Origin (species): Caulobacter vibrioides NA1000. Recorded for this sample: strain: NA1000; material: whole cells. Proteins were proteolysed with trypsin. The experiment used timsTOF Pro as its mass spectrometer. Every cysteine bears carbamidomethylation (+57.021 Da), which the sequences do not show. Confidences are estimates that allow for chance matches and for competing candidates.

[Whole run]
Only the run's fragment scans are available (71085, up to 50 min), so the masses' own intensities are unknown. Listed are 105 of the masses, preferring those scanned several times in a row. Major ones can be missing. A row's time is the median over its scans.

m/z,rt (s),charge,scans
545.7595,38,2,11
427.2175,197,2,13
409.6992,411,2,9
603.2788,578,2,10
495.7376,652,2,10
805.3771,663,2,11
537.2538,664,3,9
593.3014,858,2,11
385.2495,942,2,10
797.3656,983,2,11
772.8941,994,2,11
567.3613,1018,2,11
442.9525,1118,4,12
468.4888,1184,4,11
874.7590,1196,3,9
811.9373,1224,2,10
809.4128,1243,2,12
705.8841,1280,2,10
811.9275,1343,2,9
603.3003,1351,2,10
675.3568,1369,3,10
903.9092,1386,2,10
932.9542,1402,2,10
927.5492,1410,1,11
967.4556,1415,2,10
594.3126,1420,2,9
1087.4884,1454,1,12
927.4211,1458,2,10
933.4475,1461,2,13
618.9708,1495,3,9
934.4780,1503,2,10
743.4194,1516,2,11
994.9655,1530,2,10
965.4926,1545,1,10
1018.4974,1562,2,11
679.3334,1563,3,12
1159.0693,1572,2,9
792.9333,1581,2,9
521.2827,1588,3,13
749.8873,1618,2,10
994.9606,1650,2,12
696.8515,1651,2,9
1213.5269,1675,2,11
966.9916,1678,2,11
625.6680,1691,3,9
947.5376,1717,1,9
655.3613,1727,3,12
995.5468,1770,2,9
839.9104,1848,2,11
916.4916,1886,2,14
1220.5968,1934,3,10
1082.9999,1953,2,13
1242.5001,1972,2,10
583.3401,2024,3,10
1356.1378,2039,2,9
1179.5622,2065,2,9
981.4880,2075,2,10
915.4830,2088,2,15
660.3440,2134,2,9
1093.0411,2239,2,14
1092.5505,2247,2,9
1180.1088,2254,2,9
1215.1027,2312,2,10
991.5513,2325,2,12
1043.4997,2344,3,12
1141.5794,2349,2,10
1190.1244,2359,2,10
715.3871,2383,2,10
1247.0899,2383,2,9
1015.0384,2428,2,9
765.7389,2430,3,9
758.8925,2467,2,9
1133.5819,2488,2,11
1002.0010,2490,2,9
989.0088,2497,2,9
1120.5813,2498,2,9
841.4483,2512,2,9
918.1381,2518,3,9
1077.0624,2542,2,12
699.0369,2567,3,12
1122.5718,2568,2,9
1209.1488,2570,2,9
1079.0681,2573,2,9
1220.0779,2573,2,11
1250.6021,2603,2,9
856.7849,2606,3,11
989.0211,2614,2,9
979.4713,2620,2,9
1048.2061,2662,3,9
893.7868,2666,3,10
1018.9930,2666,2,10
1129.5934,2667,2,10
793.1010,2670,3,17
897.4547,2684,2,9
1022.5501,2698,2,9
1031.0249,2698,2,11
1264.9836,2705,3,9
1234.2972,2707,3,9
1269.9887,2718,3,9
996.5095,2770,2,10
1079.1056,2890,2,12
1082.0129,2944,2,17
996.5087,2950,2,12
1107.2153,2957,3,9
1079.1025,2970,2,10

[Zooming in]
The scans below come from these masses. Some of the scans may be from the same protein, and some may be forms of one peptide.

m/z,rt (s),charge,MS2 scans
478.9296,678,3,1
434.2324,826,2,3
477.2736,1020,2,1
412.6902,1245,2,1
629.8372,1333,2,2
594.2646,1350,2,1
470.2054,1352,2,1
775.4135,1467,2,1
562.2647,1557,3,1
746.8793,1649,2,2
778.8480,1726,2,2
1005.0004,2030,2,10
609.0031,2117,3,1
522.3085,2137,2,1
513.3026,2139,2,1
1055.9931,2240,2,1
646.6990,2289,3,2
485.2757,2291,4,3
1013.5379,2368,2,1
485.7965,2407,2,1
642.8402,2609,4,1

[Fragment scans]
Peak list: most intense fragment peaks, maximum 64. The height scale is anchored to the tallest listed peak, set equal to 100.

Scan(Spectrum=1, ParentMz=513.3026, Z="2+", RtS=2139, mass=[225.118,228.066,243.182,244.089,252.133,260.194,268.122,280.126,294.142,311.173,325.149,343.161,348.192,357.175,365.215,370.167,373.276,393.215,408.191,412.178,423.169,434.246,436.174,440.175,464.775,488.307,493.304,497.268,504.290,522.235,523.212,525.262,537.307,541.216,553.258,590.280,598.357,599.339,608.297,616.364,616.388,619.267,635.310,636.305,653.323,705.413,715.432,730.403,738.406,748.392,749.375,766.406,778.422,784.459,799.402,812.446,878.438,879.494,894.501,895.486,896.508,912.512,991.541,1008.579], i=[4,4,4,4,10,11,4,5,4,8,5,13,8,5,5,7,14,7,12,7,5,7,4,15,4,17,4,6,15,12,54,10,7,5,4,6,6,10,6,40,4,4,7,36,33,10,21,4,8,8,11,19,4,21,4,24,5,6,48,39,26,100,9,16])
Shortlist:
#1 IQS(-18.01)VQDLLK (prob. 90%)
Source protein: Phosphonates-binding protein (CCNA_00367, A0A0H3C4D8)
Identified fragments: 912.512 y8; 894.501 y8-H2O; 616.364 y5; 895.486 y8-NH3; 653.323 b6; 784.459 y7; 715.432 y6; 766.406 b7; 488.307 y4; 504.290 parent-H2O++; 373.276 y3; 343.161 int VQD; 260.194 y2; 749.375 b7-NH3; 599.339 y5-NH3; 748.392 b7-H2O; 738.406 a7; 311.173 b3; 635.310 b6-H2O; 412.178 int S(-18.01)VQD; 393.215 b4-NH3; 879.494 b8; 598.357 y5-H2O; 357.175 int QDL; 294.142 b3-NH3

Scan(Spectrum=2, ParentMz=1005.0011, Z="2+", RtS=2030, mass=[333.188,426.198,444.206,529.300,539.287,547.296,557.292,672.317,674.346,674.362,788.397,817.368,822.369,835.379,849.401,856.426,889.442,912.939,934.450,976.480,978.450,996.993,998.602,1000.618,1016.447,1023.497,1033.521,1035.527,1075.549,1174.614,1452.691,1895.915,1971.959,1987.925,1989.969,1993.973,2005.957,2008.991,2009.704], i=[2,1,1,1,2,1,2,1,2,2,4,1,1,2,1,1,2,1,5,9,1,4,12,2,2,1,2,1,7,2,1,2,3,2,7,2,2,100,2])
Shortlist: no peptide assigned
Some peaks fit a peptide that may have been co-isolated: LANGSIDYVVSTNQNVASR/2 at m/z 1004.50, with 333.188 y3; 674.362 y6; 788.397 y7; 976.480 y9; 1075.549 y10; 1174.614 y11

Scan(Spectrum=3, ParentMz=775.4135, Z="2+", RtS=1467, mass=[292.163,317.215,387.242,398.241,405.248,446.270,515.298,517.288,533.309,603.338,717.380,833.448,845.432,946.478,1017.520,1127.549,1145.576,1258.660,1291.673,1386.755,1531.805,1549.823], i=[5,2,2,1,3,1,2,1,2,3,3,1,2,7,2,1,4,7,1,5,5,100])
Shortlist:
#1 YKIQATQAEAEGLK (prob. 99%)
Source protein: CBS domain containing protein (CCNA_02709, A0A0H3CBA0)
Identified fragments: 1549.823 parent; 1258.660 y12; 946.478 y9; 292.163 b2; 1386.755 y13; 1145.576 y11; 405.248 b3; 717.380 y7; 387.242 b3-H2O; 845.432 y8; 1017.520 y10; 515.298 b4-H2O; 533.309 b4; 317.215 y3; 833.448 b7

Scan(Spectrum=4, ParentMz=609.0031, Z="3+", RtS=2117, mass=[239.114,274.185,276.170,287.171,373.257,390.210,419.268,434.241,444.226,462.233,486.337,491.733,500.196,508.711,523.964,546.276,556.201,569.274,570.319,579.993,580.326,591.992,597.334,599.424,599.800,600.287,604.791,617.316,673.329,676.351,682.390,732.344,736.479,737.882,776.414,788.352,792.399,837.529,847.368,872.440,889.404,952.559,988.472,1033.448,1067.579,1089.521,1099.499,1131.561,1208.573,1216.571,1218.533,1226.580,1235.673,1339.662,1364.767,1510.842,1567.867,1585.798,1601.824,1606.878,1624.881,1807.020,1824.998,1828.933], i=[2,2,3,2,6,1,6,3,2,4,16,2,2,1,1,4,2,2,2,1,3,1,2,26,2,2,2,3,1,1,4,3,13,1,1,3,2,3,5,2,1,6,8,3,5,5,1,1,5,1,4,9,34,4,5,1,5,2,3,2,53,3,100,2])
Shortlist:
#1 SIGGFKPADDTHLLVVR (prob. 99%)
Source protein: Phosphonates-binding protein (CCNA_00367, A0A0H3C4D8)
Identified fragments: 1824.998 parent; 1624.881 y15; 1235.673 y11; 599.424 y5; 486.337 y4; 736.479 y6; 1226.580 b12; 988.472 b10; 419.268 y7++; 373.257 y3; 952.559 y8; 1089.521 b11; 1208.573 b12-H2O; 1067.579 y9; 1567.867 y14; 1339.662 b13; 682.390 y12++; 462.233 b5; 434.241 a5; 837.529 y7; 276.170 int FK; 604.791 b12-H2O++; 274.185 y2; 1606.878 y15-H2O; 239.114 int TH; 444.226 b5-H2O; 500.196 int PADDT; 579.993 y16+++; 1510.842 y13; 776.414 b15++

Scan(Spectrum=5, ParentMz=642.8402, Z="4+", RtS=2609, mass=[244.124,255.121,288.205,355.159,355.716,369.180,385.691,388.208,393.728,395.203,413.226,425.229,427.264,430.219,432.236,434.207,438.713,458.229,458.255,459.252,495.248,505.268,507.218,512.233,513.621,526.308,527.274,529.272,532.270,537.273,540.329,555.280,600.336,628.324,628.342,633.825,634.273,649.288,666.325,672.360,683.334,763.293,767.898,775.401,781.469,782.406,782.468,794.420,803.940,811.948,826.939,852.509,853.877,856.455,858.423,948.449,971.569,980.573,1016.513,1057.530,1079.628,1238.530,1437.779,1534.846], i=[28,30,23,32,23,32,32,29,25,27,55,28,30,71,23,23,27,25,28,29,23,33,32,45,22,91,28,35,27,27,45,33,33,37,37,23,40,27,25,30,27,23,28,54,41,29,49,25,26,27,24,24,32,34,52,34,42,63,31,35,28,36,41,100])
Shortlist:
#1 DKGDLVFTASPQETVGAAAALLHTR (prob. 99%)
Source protein: CBS domain containing protein (CCNA_02709, A0A0H3CBA0)
Identified fragments: 1534.846 y15; 526.308 y4; 430.219 b8-NH3++; 980.573 y10; 413.226 y3; 775.401 b7; 858.423 b8-H2O; 512.233 b5-NH3; 540.329 y11++; 781.469 y7; 1437.779 y14; 628.324 b6; 529.272 b5; 600.336 a6; 555.280 int PQETV; 355.159 int PQE; 1016.513 b10-H2O; 388.208 b7++; 1079.628 y11; 458.229 int QETV; 852.509 y8; 355.716 y6++

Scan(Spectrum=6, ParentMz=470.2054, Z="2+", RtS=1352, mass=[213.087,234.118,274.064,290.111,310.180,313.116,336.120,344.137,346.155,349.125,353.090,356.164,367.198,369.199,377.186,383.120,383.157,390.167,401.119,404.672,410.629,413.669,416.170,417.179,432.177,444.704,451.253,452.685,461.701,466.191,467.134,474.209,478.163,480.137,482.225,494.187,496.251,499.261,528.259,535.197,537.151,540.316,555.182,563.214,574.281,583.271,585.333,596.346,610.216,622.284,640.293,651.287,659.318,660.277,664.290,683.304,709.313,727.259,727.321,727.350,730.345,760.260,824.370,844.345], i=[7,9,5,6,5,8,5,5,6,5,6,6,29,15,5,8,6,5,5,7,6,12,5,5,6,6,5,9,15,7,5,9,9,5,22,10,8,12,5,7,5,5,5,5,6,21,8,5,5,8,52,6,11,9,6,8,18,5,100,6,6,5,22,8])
Shortlist:
#1 DPSGTDGYK (prob. 99%)
Source protein: Phosphonates-binding protein (CCNA_00367, A0A0H3C4D8)
Identified fragments: 727.321 y7; 640.293 y6; 367.198 y3; 482.225 y4; 824.370 y8; 583.271 y5; 709.313 y7-H2O; 622.284 y6-H2O; 213.087 b2; 336.120 int DGY

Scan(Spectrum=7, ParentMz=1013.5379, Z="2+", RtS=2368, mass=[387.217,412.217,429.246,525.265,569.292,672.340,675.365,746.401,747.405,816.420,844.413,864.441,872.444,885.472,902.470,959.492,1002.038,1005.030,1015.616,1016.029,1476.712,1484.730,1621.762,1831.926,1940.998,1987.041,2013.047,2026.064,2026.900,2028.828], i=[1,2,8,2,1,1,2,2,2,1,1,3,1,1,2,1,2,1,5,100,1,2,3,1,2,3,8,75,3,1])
Shortlist:
#1 KSTSGTLAPMTYVFIPANK (prob. 60%)
Source protein: Phosphonates-binding protein (CCNA_00367, A0A0H3C4D8), if the peptide is right
Identified fragments: 2026.064 parent; 429.246 y4; 412.217 y4-NH3; 675.365 b7; 746.401 b8; 1484.730 b14; 1005.030 parent-NH3++

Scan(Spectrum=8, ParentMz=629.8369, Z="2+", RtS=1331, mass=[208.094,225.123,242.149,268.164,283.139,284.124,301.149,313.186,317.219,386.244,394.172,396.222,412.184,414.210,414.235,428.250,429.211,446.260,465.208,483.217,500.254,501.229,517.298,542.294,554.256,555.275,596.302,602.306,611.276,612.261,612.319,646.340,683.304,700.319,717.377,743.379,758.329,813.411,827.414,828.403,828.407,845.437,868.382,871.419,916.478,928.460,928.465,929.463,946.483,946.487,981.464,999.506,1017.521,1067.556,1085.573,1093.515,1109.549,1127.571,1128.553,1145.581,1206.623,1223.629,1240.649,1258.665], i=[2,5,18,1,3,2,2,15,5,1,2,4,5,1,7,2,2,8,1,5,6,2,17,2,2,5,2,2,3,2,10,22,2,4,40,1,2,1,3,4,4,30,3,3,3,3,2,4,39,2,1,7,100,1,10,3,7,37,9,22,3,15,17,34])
Relative to scan 3, this peptide measures about 291.15 Da lighter. Shared peaks include that scan's y3, y7, y8, y9, y10 and y11. Moved by the same mass: that scan's b4 to 242.149 (b2 here), b7 to 542.294 (b5 here).
Shortlist:
#1 IQATQAEAEGLK (prob. 99%)
Source protein: CBS domain containing protein (CCNA_02709, A0A0H3CBA0)
Identified fragments: 1017.521 y10; 717.377 y7; 946.483 y9; 1127.571 y11-H2O; 1258.665 parent; 845.437 y8; 646.340 y6; 1145.581 y11; 242.149 b2; 517.298 y5; 313.186 b3; 1128.553 y11-NH3; 446.260 y4; 414.235 b4; 999.506 y10-H2O; 500.254 y10-H2O++; 317.219 y3; 225.123 b2-NH3; 929.463 y9-NH3; 828.407 y8-NH3; 396.222 b4-H2O; 283.139 int QAT-H2O; 301.149 int QAT; 429.211 int QATQ; 542.294 b5; 596.302 b6-NH3; 428.250 y4-H2O; 928.465 y9-H2O; 813.411 b8; 981.464 b10-H2O

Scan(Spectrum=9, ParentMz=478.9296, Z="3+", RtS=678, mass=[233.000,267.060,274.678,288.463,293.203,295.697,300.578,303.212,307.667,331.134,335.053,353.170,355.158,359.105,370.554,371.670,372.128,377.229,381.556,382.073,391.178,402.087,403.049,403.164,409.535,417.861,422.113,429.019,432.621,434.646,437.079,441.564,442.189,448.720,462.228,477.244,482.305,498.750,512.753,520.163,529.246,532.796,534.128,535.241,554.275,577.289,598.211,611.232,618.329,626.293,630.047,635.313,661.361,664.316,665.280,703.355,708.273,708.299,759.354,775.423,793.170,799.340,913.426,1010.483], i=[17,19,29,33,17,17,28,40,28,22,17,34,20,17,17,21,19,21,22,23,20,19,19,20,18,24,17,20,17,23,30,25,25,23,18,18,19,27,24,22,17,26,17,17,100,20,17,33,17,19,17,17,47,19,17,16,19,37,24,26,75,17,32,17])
Shortlist:
#1 AKKPPPGPEDDKR (prob. 99%)
Source protein: MuttS related protein (CCNA_03855, A0A0H3CCN6)
Identified fragments: 554.275 y10++; 303.212 y2; 913.426 y8; 759.354 y6; 371.670 y6-NH3++; 618.329 y11++; 1010.483 y9; 799.340 y7-NH3

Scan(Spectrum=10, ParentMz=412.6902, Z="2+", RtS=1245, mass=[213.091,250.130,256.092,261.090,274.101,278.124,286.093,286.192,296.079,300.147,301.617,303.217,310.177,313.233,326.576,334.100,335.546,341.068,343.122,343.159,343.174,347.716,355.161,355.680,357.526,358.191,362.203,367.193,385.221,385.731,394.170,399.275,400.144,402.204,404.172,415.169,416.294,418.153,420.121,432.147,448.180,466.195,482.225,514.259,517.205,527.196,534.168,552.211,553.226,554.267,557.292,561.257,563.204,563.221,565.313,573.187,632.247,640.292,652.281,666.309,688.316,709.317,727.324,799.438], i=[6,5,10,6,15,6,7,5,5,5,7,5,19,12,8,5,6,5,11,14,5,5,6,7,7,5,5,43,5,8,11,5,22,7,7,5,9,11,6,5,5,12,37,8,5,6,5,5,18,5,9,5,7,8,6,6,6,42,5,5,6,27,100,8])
Relative to scan 6, the neutral mass is about 115.03 Da lighter. The peaks in common include that scan's y3, y4, y6 and y7.
Shortlist:
#1 PSGTDGYK (prob. 98%)
Source protein: Phosphonates-binding protein (CCNA_00367, A0A0H3C4D8)
Identified fragments: 727.324 y7; 367.193 y3; 640.292 y6; 482.225 y4; 709.317 y7-H2O; 310.177 y2; 274.101 int GTD; 343.159 b4; 256.092 int GTD-H2O; 404.172 parent-NH3++; 355.161 y7-H2O++

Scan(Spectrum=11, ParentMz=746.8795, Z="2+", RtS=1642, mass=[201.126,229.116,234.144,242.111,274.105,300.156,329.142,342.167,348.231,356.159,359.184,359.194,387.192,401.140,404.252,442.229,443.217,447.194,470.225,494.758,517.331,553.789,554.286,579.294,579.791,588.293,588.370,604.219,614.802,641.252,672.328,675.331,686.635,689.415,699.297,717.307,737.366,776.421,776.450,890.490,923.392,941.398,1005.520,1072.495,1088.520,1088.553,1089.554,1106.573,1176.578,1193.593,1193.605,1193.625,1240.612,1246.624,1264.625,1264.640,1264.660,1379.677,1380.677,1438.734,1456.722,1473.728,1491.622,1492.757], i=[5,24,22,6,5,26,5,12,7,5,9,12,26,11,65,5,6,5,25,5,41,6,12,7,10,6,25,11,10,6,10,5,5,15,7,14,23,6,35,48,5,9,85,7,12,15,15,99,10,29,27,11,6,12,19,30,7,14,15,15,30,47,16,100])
Shortlist:
#1 LDASTN(+0.98)NSTAIGLSK (prob. 90%)
#2 LDASTNN(+0.98)STAIGLSK (prob. 5%)
Too few site-determining ions to place the modification firmly.
Source protein: Phosphonates-binding protein (CCNA_00367, A0A0H3C4D8)
Identified fragments, taking the likeliest candidate: 1492.757 parent; 1106.573 y11; 1005.520 y10; 404.252 y4; 890.490 y9; 517.331 y5; 776.450 y8; 1264.640 y13; 1193.605 y12; 300.156 b3; 387.192 b4; 588.370 y6; 470.225 b5-H2O; 229.116 b2; 234.144 y2; 1380.677 y14 isotope; 1089.554 y11-NH3; 1088.553 y11-H2O; 689.415 y7; 717.307 b7; 1379.677 y14; 359.194 a4; 1246.624 y13-H2O; 1176.578 y12-NH3; 1072.495 b11-NH3; 699.297 b7-H2O; 553.789 y11++; 588.293 y12-H2O++; 274.105 int DAS; 201.126 a2; 494.758 y10-NH3++

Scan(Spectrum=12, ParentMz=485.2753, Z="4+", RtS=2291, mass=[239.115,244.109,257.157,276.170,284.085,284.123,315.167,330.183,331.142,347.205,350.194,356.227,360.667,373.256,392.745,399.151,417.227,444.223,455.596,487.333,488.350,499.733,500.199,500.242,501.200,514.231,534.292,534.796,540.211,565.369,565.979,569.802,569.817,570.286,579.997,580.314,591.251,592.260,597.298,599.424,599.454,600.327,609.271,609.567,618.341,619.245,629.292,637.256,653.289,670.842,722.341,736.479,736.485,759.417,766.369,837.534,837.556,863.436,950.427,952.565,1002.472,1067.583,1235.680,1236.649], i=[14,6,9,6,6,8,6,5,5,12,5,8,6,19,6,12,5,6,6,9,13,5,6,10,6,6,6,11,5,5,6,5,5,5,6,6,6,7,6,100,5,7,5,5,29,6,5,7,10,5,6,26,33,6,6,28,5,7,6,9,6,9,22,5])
Relative to scan 4, this peptide measures about 113.08 Da heavier. The peaks in common include that scan's y3, y5, y6, y7, y8, y9, y11 and y16+++.
Shortlist:
#1 LSIGGFKPADDTHLLVVR (prob. 99%)
Source protein: Phosphonates-binding protein (CCNA_00367, A0A0H3C4D8)
Identified fragments: 599.424 y5; 736.485 y6; 618.341 y11++; 837.534 y7; 1235.680 y11; 373.256 y3; 239.115 int TH; 399.151 int PADD; 1067.583 y9; 257.157 y2-NH3; 952.565 y8; 356.227 y3-NH3; 284.123 int PAD; 637.256 int PADDTH; 579.997 y16+++; 315.167 int SIGG; 534.292 y9++; 276.170 int FK; 500.199 int PADDT; 569.817 y10++

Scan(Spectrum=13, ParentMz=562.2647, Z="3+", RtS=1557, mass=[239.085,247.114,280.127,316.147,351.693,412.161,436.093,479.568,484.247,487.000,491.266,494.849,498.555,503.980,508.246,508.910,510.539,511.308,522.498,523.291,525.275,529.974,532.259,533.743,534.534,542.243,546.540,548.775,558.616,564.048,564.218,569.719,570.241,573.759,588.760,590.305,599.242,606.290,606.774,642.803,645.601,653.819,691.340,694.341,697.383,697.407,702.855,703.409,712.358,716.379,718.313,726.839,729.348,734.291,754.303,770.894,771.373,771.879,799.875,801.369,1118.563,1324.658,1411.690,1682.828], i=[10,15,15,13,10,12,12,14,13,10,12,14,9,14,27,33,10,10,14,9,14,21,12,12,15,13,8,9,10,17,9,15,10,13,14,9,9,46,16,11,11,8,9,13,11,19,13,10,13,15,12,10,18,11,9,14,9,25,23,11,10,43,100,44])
Shortlist:
#1 SGESLDDHFWAHRK (prob. 99%)
Source protein: Uncharacterized protein (CCNA_00314, A0A0H3C6I1)
Identified fragments: 1411.690 y11; 606.290 y9++; 1324.658 y10; 491.266 y7++; 412.161 b8-H2O++; 697.383 y5; 511.308 y4; 548.775 y8++; 653.819 y10-H2O++

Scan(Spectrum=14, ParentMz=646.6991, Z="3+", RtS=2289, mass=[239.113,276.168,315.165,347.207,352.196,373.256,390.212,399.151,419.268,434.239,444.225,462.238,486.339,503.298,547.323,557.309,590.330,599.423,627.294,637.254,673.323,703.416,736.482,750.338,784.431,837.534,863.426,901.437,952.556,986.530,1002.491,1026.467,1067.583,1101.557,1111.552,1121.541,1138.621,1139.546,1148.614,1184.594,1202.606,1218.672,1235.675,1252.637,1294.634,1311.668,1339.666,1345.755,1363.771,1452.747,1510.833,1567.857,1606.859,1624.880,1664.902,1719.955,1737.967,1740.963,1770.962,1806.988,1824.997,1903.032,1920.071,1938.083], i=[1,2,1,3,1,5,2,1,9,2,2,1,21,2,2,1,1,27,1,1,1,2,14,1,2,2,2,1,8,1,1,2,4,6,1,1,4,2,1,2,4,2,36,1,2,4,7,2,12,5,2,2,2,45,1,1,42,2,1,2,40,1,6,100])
The same neutral mass as scan 12, in a different charge state and at about the same time. Recurring here: scan 12's y3, y5, y6, y7, y8, y9 and y11.
Shortlist:
#1 LSIGGFKPADDTHLLVVR (prob. 99%)
Source protein: Phosphonates-binding protein (CCNA_00367, A0A0H3C4D8)
Identified fragments: 1938.083 parent; 1624.880 y15; 1737.967 y16; 1824.997 y17; 1235.675 y11; 599.423 y5; 486.339 y4; 736.482 y6; 1363.771 y12; 419.268 y7++; 952.556 y8; 1339.666 b13; 1101.557 b11; 373.256 y3; 1452.747 b14; 1311.668 a13; 1138.621 y10; 1202.606 b12; 1067.583 y9; 1806.988 y17-H2O; 1510.833 y13; 784.431 y14++; 1606.859 y15-H2O; 1567.857 y14; 837.534 y7; 1345.755 y12-H2O; 276.168 int FK; 1184.594 b12-H2O; 703.416 b7; 390.212 int GGFK; 1664.902 b16; 315.165 int SIGG; 557.309 b6-H2O; 239.113 int TH; 986.530 b10; 399.151 int PADD; 352.196 int THL; 1719.955 y16-H2O; 637.254 int PADDTH

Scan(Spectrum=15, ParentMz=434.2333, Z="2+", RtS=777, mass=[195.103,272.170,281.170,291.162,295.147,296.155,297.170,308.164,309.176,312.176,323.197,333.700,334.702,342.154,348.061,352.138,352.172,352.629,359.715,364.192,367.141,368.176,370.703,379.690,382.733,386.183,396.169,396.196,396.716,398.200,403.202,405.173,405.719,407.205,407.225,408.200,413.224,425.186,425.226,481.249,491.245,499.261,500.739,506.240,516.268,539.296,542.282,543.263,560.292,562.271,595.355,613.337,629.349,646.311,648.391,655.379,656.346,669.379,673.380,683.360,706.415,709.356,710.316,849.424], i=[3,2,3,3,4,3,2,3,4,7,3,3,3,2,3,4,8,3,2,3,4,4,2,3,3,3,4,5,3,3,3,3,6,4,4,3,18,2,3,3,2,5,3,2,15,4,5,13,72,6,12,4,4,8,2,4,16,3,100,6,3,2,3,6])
Shortlist:
#1 GHIFTHR (prob. 99%)
Source protein: ATP-dependent DNA helicase (CCNA_00694, A0A0H3C6D8)
Identified fragments: 673.380 y5; 560.292 y4; 413.224 y3; 656.346 y5-NH3; 543.263 y4-NH3; 312.176 y2; 405.719 y6++; 396.196 y3-NH3; 542.282 y4-H2O; 499.261 int HIFT; 295.147 y2-NH3; 425.226 parent-H2O++; 386.183 int FTH; 396.716 y6-H2O++

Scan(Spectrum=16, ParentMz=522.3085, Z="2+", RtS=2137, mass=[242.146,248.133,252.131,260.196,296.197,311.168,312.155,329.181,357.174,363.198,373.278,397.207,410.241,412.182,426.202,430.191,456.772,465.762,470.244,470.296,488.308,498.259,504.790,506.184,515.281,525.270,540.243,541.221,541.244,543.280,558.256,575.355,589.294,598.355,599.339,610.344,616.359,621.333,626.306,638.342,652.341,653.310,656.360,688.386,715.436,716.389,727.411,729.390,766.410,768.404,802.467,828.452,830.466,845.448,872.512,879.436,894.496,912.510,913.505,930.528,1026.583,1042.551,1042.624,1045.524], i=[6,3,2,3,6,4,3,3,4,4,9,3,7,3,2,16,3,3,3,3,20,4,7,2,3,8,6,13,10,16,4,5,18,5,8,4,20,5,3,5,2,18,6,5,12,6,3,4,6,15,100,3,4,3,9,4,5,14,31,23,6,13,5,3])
Against scan 1, the neutral mass is about 18.01 Da heavier. Shared peaks include that scan's y2, y3, y4, y5 and y6. Shifted by that mass: that scan's b3 to 329.181, y7 to 802.467, y8 to 930.528.
Shortlist:
#1 IQSVQDLLK (prob. 99%)
Source protein: Phosphonates-binding protein (CCNA_00367, A0A0H3C4D8)
Identified fragments: 802.467 y7; 913.505 y8-NH3; 930.528 y8; 616.359 y5; 488.308 y4; 430.191 int SVQD; 912.510 y8-H2O; 715.436 y6; 373.278 y3; 599.339 y5-NH3; 410.241 b4-H2O; 242.146 b2; 766.410 b7-H2O; 598.355 y5-H2O; 357.174 int QDL; 311.168 b3-H2O; 465.762 y8++; 260.196 y2; 470.296 y4-H2O; 312.155 b3-NH3; 329.181 b3

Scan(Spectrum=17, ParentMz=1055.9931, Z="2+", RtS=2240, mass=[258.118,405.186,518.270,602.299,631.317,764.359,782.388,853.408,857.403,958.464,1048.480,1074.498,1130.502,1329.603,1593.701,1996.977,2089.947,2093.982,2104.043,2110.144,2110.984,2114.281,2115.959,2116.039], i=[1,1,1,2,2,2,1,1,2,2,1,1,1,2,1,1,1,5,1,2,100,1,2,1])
Shortlist: no confident match

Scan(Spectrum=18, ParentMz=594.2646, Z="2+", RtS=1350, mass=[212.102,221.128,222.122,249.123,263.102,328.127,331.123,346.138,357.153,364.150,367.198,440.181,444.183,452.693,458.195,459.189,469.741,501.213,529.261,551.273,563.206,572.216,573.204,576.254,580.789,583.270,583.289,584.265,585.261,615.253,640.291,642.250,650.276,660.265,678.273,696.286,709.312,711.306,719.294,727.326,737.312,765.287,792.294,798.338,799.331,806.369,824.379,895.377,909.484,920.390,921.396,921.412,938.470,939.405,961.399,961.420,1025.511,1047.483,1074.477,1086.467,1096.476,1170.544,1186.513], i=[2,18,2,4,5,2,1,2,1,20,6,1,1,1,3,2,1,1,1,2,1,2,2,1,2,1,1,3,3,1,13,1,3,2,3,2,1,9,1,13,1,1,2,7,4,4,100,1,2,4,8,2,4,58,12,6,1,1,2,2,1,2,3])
Compared with scan 6, the neutral mass is about 248.12 Da heavier. Recurring here: that scan's y3, y5, y6, y7 and y8.
Shortlist:
#1 TFDPSGTDGYK (prob. 99%)
Source protein: Phosphonates-binding protein (CCNA_00367, A0A0H3C4D8)
Identified fragments: 824.379 y8; 939.405 y9; 364.150 b3; 221.128 a2; 640.291 y6; 727.326 y7; 921.396 y9-H2O; 367.198 y3; 263.102 int FD; 806.369 y8-H2O; 249.123 b2; 585.261 parent-H2O++; 1086.467 y10; 346.138 b3-H2O; 709.312 y7-H2O; 583.270 y5; 331.123 int GTDG

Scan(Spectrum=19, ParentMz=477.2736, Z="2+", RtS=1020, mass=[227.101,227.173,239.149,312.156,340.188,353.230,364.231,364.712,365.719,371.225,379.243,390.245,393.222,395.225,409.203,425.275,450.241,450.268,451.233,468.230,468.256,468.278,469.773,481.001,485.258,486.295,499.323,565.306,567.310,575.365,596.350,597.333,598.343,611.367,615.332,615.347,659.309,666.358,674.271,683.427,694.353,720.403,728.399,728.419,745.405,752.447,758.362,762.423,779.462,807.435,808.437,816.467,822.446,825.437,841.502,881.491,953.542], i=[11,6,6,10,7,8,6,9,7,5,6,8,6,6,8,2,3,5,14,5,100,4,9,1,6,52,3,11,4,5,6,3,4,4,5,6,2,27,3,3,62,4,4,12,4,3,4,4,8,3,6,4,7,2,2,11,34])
Shortlist:
#1 RPVDPELK (prob. 99%)
Source protein: ATP-dependent DNA helicase (CCNA_00694, A0A0H3C6D8)
Identified fragments: 468.256 b4; 694.353 b6; 486.295 y4; 953.542 parent; 666.358 a6; 451.233 b4-NH3; 565.306 b5; 227.101 int PE; 312.156 int PVD; 353.230 b3; 340.188 int PEL; 371.225 y3-H2O; 468.278 y4-H2O; 450.241 b4-H2O; 807.435 b7

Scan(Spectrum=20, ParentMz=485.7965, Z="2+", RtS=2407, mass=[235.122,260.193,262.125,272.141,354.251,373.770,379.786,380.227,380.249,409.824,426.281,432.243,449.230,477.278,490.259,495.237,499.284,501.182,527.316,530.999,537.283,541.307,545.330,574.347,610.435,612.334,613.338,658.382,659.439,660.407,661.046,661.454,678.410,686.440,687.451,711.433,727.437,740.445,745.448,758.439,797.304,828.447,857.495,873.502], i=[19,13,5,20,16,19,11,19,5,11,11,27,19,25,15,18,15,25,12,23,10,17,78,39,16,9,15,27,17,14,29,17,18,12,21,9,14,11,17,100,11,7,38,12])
Shortlist: none found

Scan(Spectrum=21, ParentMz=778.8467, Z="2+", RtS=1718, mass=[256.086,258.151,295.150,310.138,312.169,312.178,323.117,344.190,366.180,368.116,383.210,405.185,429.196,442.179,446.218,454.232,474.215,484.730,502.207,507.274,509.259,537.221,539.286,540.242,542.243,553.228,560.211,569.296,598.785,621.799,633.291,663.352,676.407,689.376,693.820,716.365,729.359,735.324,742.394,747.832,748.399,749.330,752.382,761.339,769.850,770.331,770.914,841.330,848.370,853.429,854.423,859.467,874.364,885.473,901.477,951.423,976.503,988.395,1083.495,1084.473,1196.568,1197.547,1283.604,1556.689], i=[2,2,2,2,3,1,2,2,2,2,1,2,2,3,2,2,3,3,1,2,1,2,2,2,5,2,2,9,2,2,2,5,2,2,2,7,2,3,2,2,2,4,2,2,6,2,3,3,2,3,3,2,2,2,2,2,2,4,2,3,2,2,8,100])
Compared with scan 13, the neutral mass is about 128.09 Da lighter. Moved by the same mass, divided by the ion's charge: that scan's y4 to 383.210 (y3 here), y5 to 569.296 (y4 here), y8++ to 484.730 (y7++ here), y9++ to 542.243 (y8++ here), y10 to 1196.568 (y9 here).
Shortlist:
#1 SGESLDDHFWAHR (prob. 99%)
Source protein: Uncharacterized protein (CCNA_00314, A0A0H3C6I1)
Identified fragments: 1556.689 parent; 569.296 y4; 1283.604 y10; 716.365 y5; 769.850 parent-H2O++; 542.243 y8++; 988.395 b9; 735.324 y12++; 484.730 y7++; 474.215 b5; 853.429 y6; 841.330 b8; 295.150 y2-NH3; 951.423 y7-NH3; 1196.568 y9; 598.785 y9++; 633.291 y10-H2O++; 770.331 parent-NH3++; 1083.495 y8; 312.178 y2; 383.210 y3

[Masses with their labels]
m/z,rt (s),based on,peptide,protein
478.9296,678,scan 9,AKKPPPGPEDDKR,MuttS related protein (A0A0H3CCN6)
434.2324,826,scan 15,GHIFTHR,ATP-dependent DNA helicase (A0A0H3C6D8)
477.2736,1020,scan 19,RPVDPELK,ATP-dependent DNA helicase (A0A0H3C6D8)
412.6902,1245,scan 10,PSGTDGYK,Phosphonates-binding protein (A0A0H3C4D8)
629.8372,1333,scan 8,IQATQAEAEGLK,CBS domain containing protein (A0A0H3CBA0)
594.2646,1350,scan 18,TFDPSGTDGYK,Phosphonates-binding protein (A0A0H3C4D8)
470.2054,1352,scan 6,DPSGTDGYK,Phosphonates-binding protein (A0A0H3C4D8)
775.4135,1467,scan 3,YKIQATQAEAEGLK,CBS domain containing protein (A0A0H3CBA0)
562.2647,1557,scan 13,SGESLDDHFWAHRK,Uncharacterized protein (A0A0H3C6I1)
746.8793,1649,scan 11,LDASTN(+0.98)NSTAIGLSK (site uncertain),Phosphonates-binding protein (A0A0H3C4D8)
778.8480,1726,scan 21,SGESLDDHFWAHR,Uncharacterized protein (A0A0H3C6I1)
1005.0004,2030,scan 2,not assigned,-
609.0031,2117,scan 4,SIGGFKPADDTHLLVVR,Phosphonates-binding protein (A0A0H3C4D8)
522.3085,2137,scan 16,IQSVQDLLK,Phosphonates-binding protein (A0A0H3C4D8)
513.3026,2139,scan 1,IQS(-18.01)VQDLLK,Phosphonates-binding protein (A0A0H3C4D8)
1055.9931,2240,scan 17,not assigned,-
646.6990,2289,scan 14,LSIGGFKPADDTHLLVVR,Phosphonates-binding protein (A0A0H3C4D8)
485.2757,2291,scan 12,LSIGGFKPADDTHLLVVR,Phosphonates-binding protein (A0A0H3C4D8)
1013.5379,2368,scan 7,KSTSGTLAPMTYVFIPANK (uncertain),"Phosphonates-binding protein (A0A0H3C4D8), if the peptide is right"
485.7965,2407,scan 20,not assigned,-
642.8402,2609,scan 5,DKGDLVFTASPQETVGAAAALLHTR,CBS domain containing protein (A0A0H3CBA0)

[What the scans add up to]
- Scans 1, 4, 6, 10, 11, 12, 14, 16 and 18: 7 peptides of Phosphonates-binding protein (CCNA_00367, A0A0H3C4D8). These scans cover residues 112-122, 133-141, 198-212 and 275-292 of its 341 residues. Scan 7 may belong here too.
- Scans 3, 5 and 8: 3 peptides of CBS domain containing protein (CCNA_02709, A0A0H3CBA0). These scans cover residues 9-33 and 124-137 of its 143 residues.
- Scans 13 and 21: 2 peptides of Uncharacterized protein (CCNA_00314, A0A0H3C6I1). These scans cover residues 98-111 of its 203 residues.
- Scans 15 and 19: 2 peptides of ATP-dependent DNA helicase (CCNA_00694, A0A0H3C6D8). These scans cover residues 111-117 and 654-661 of its 855 residues.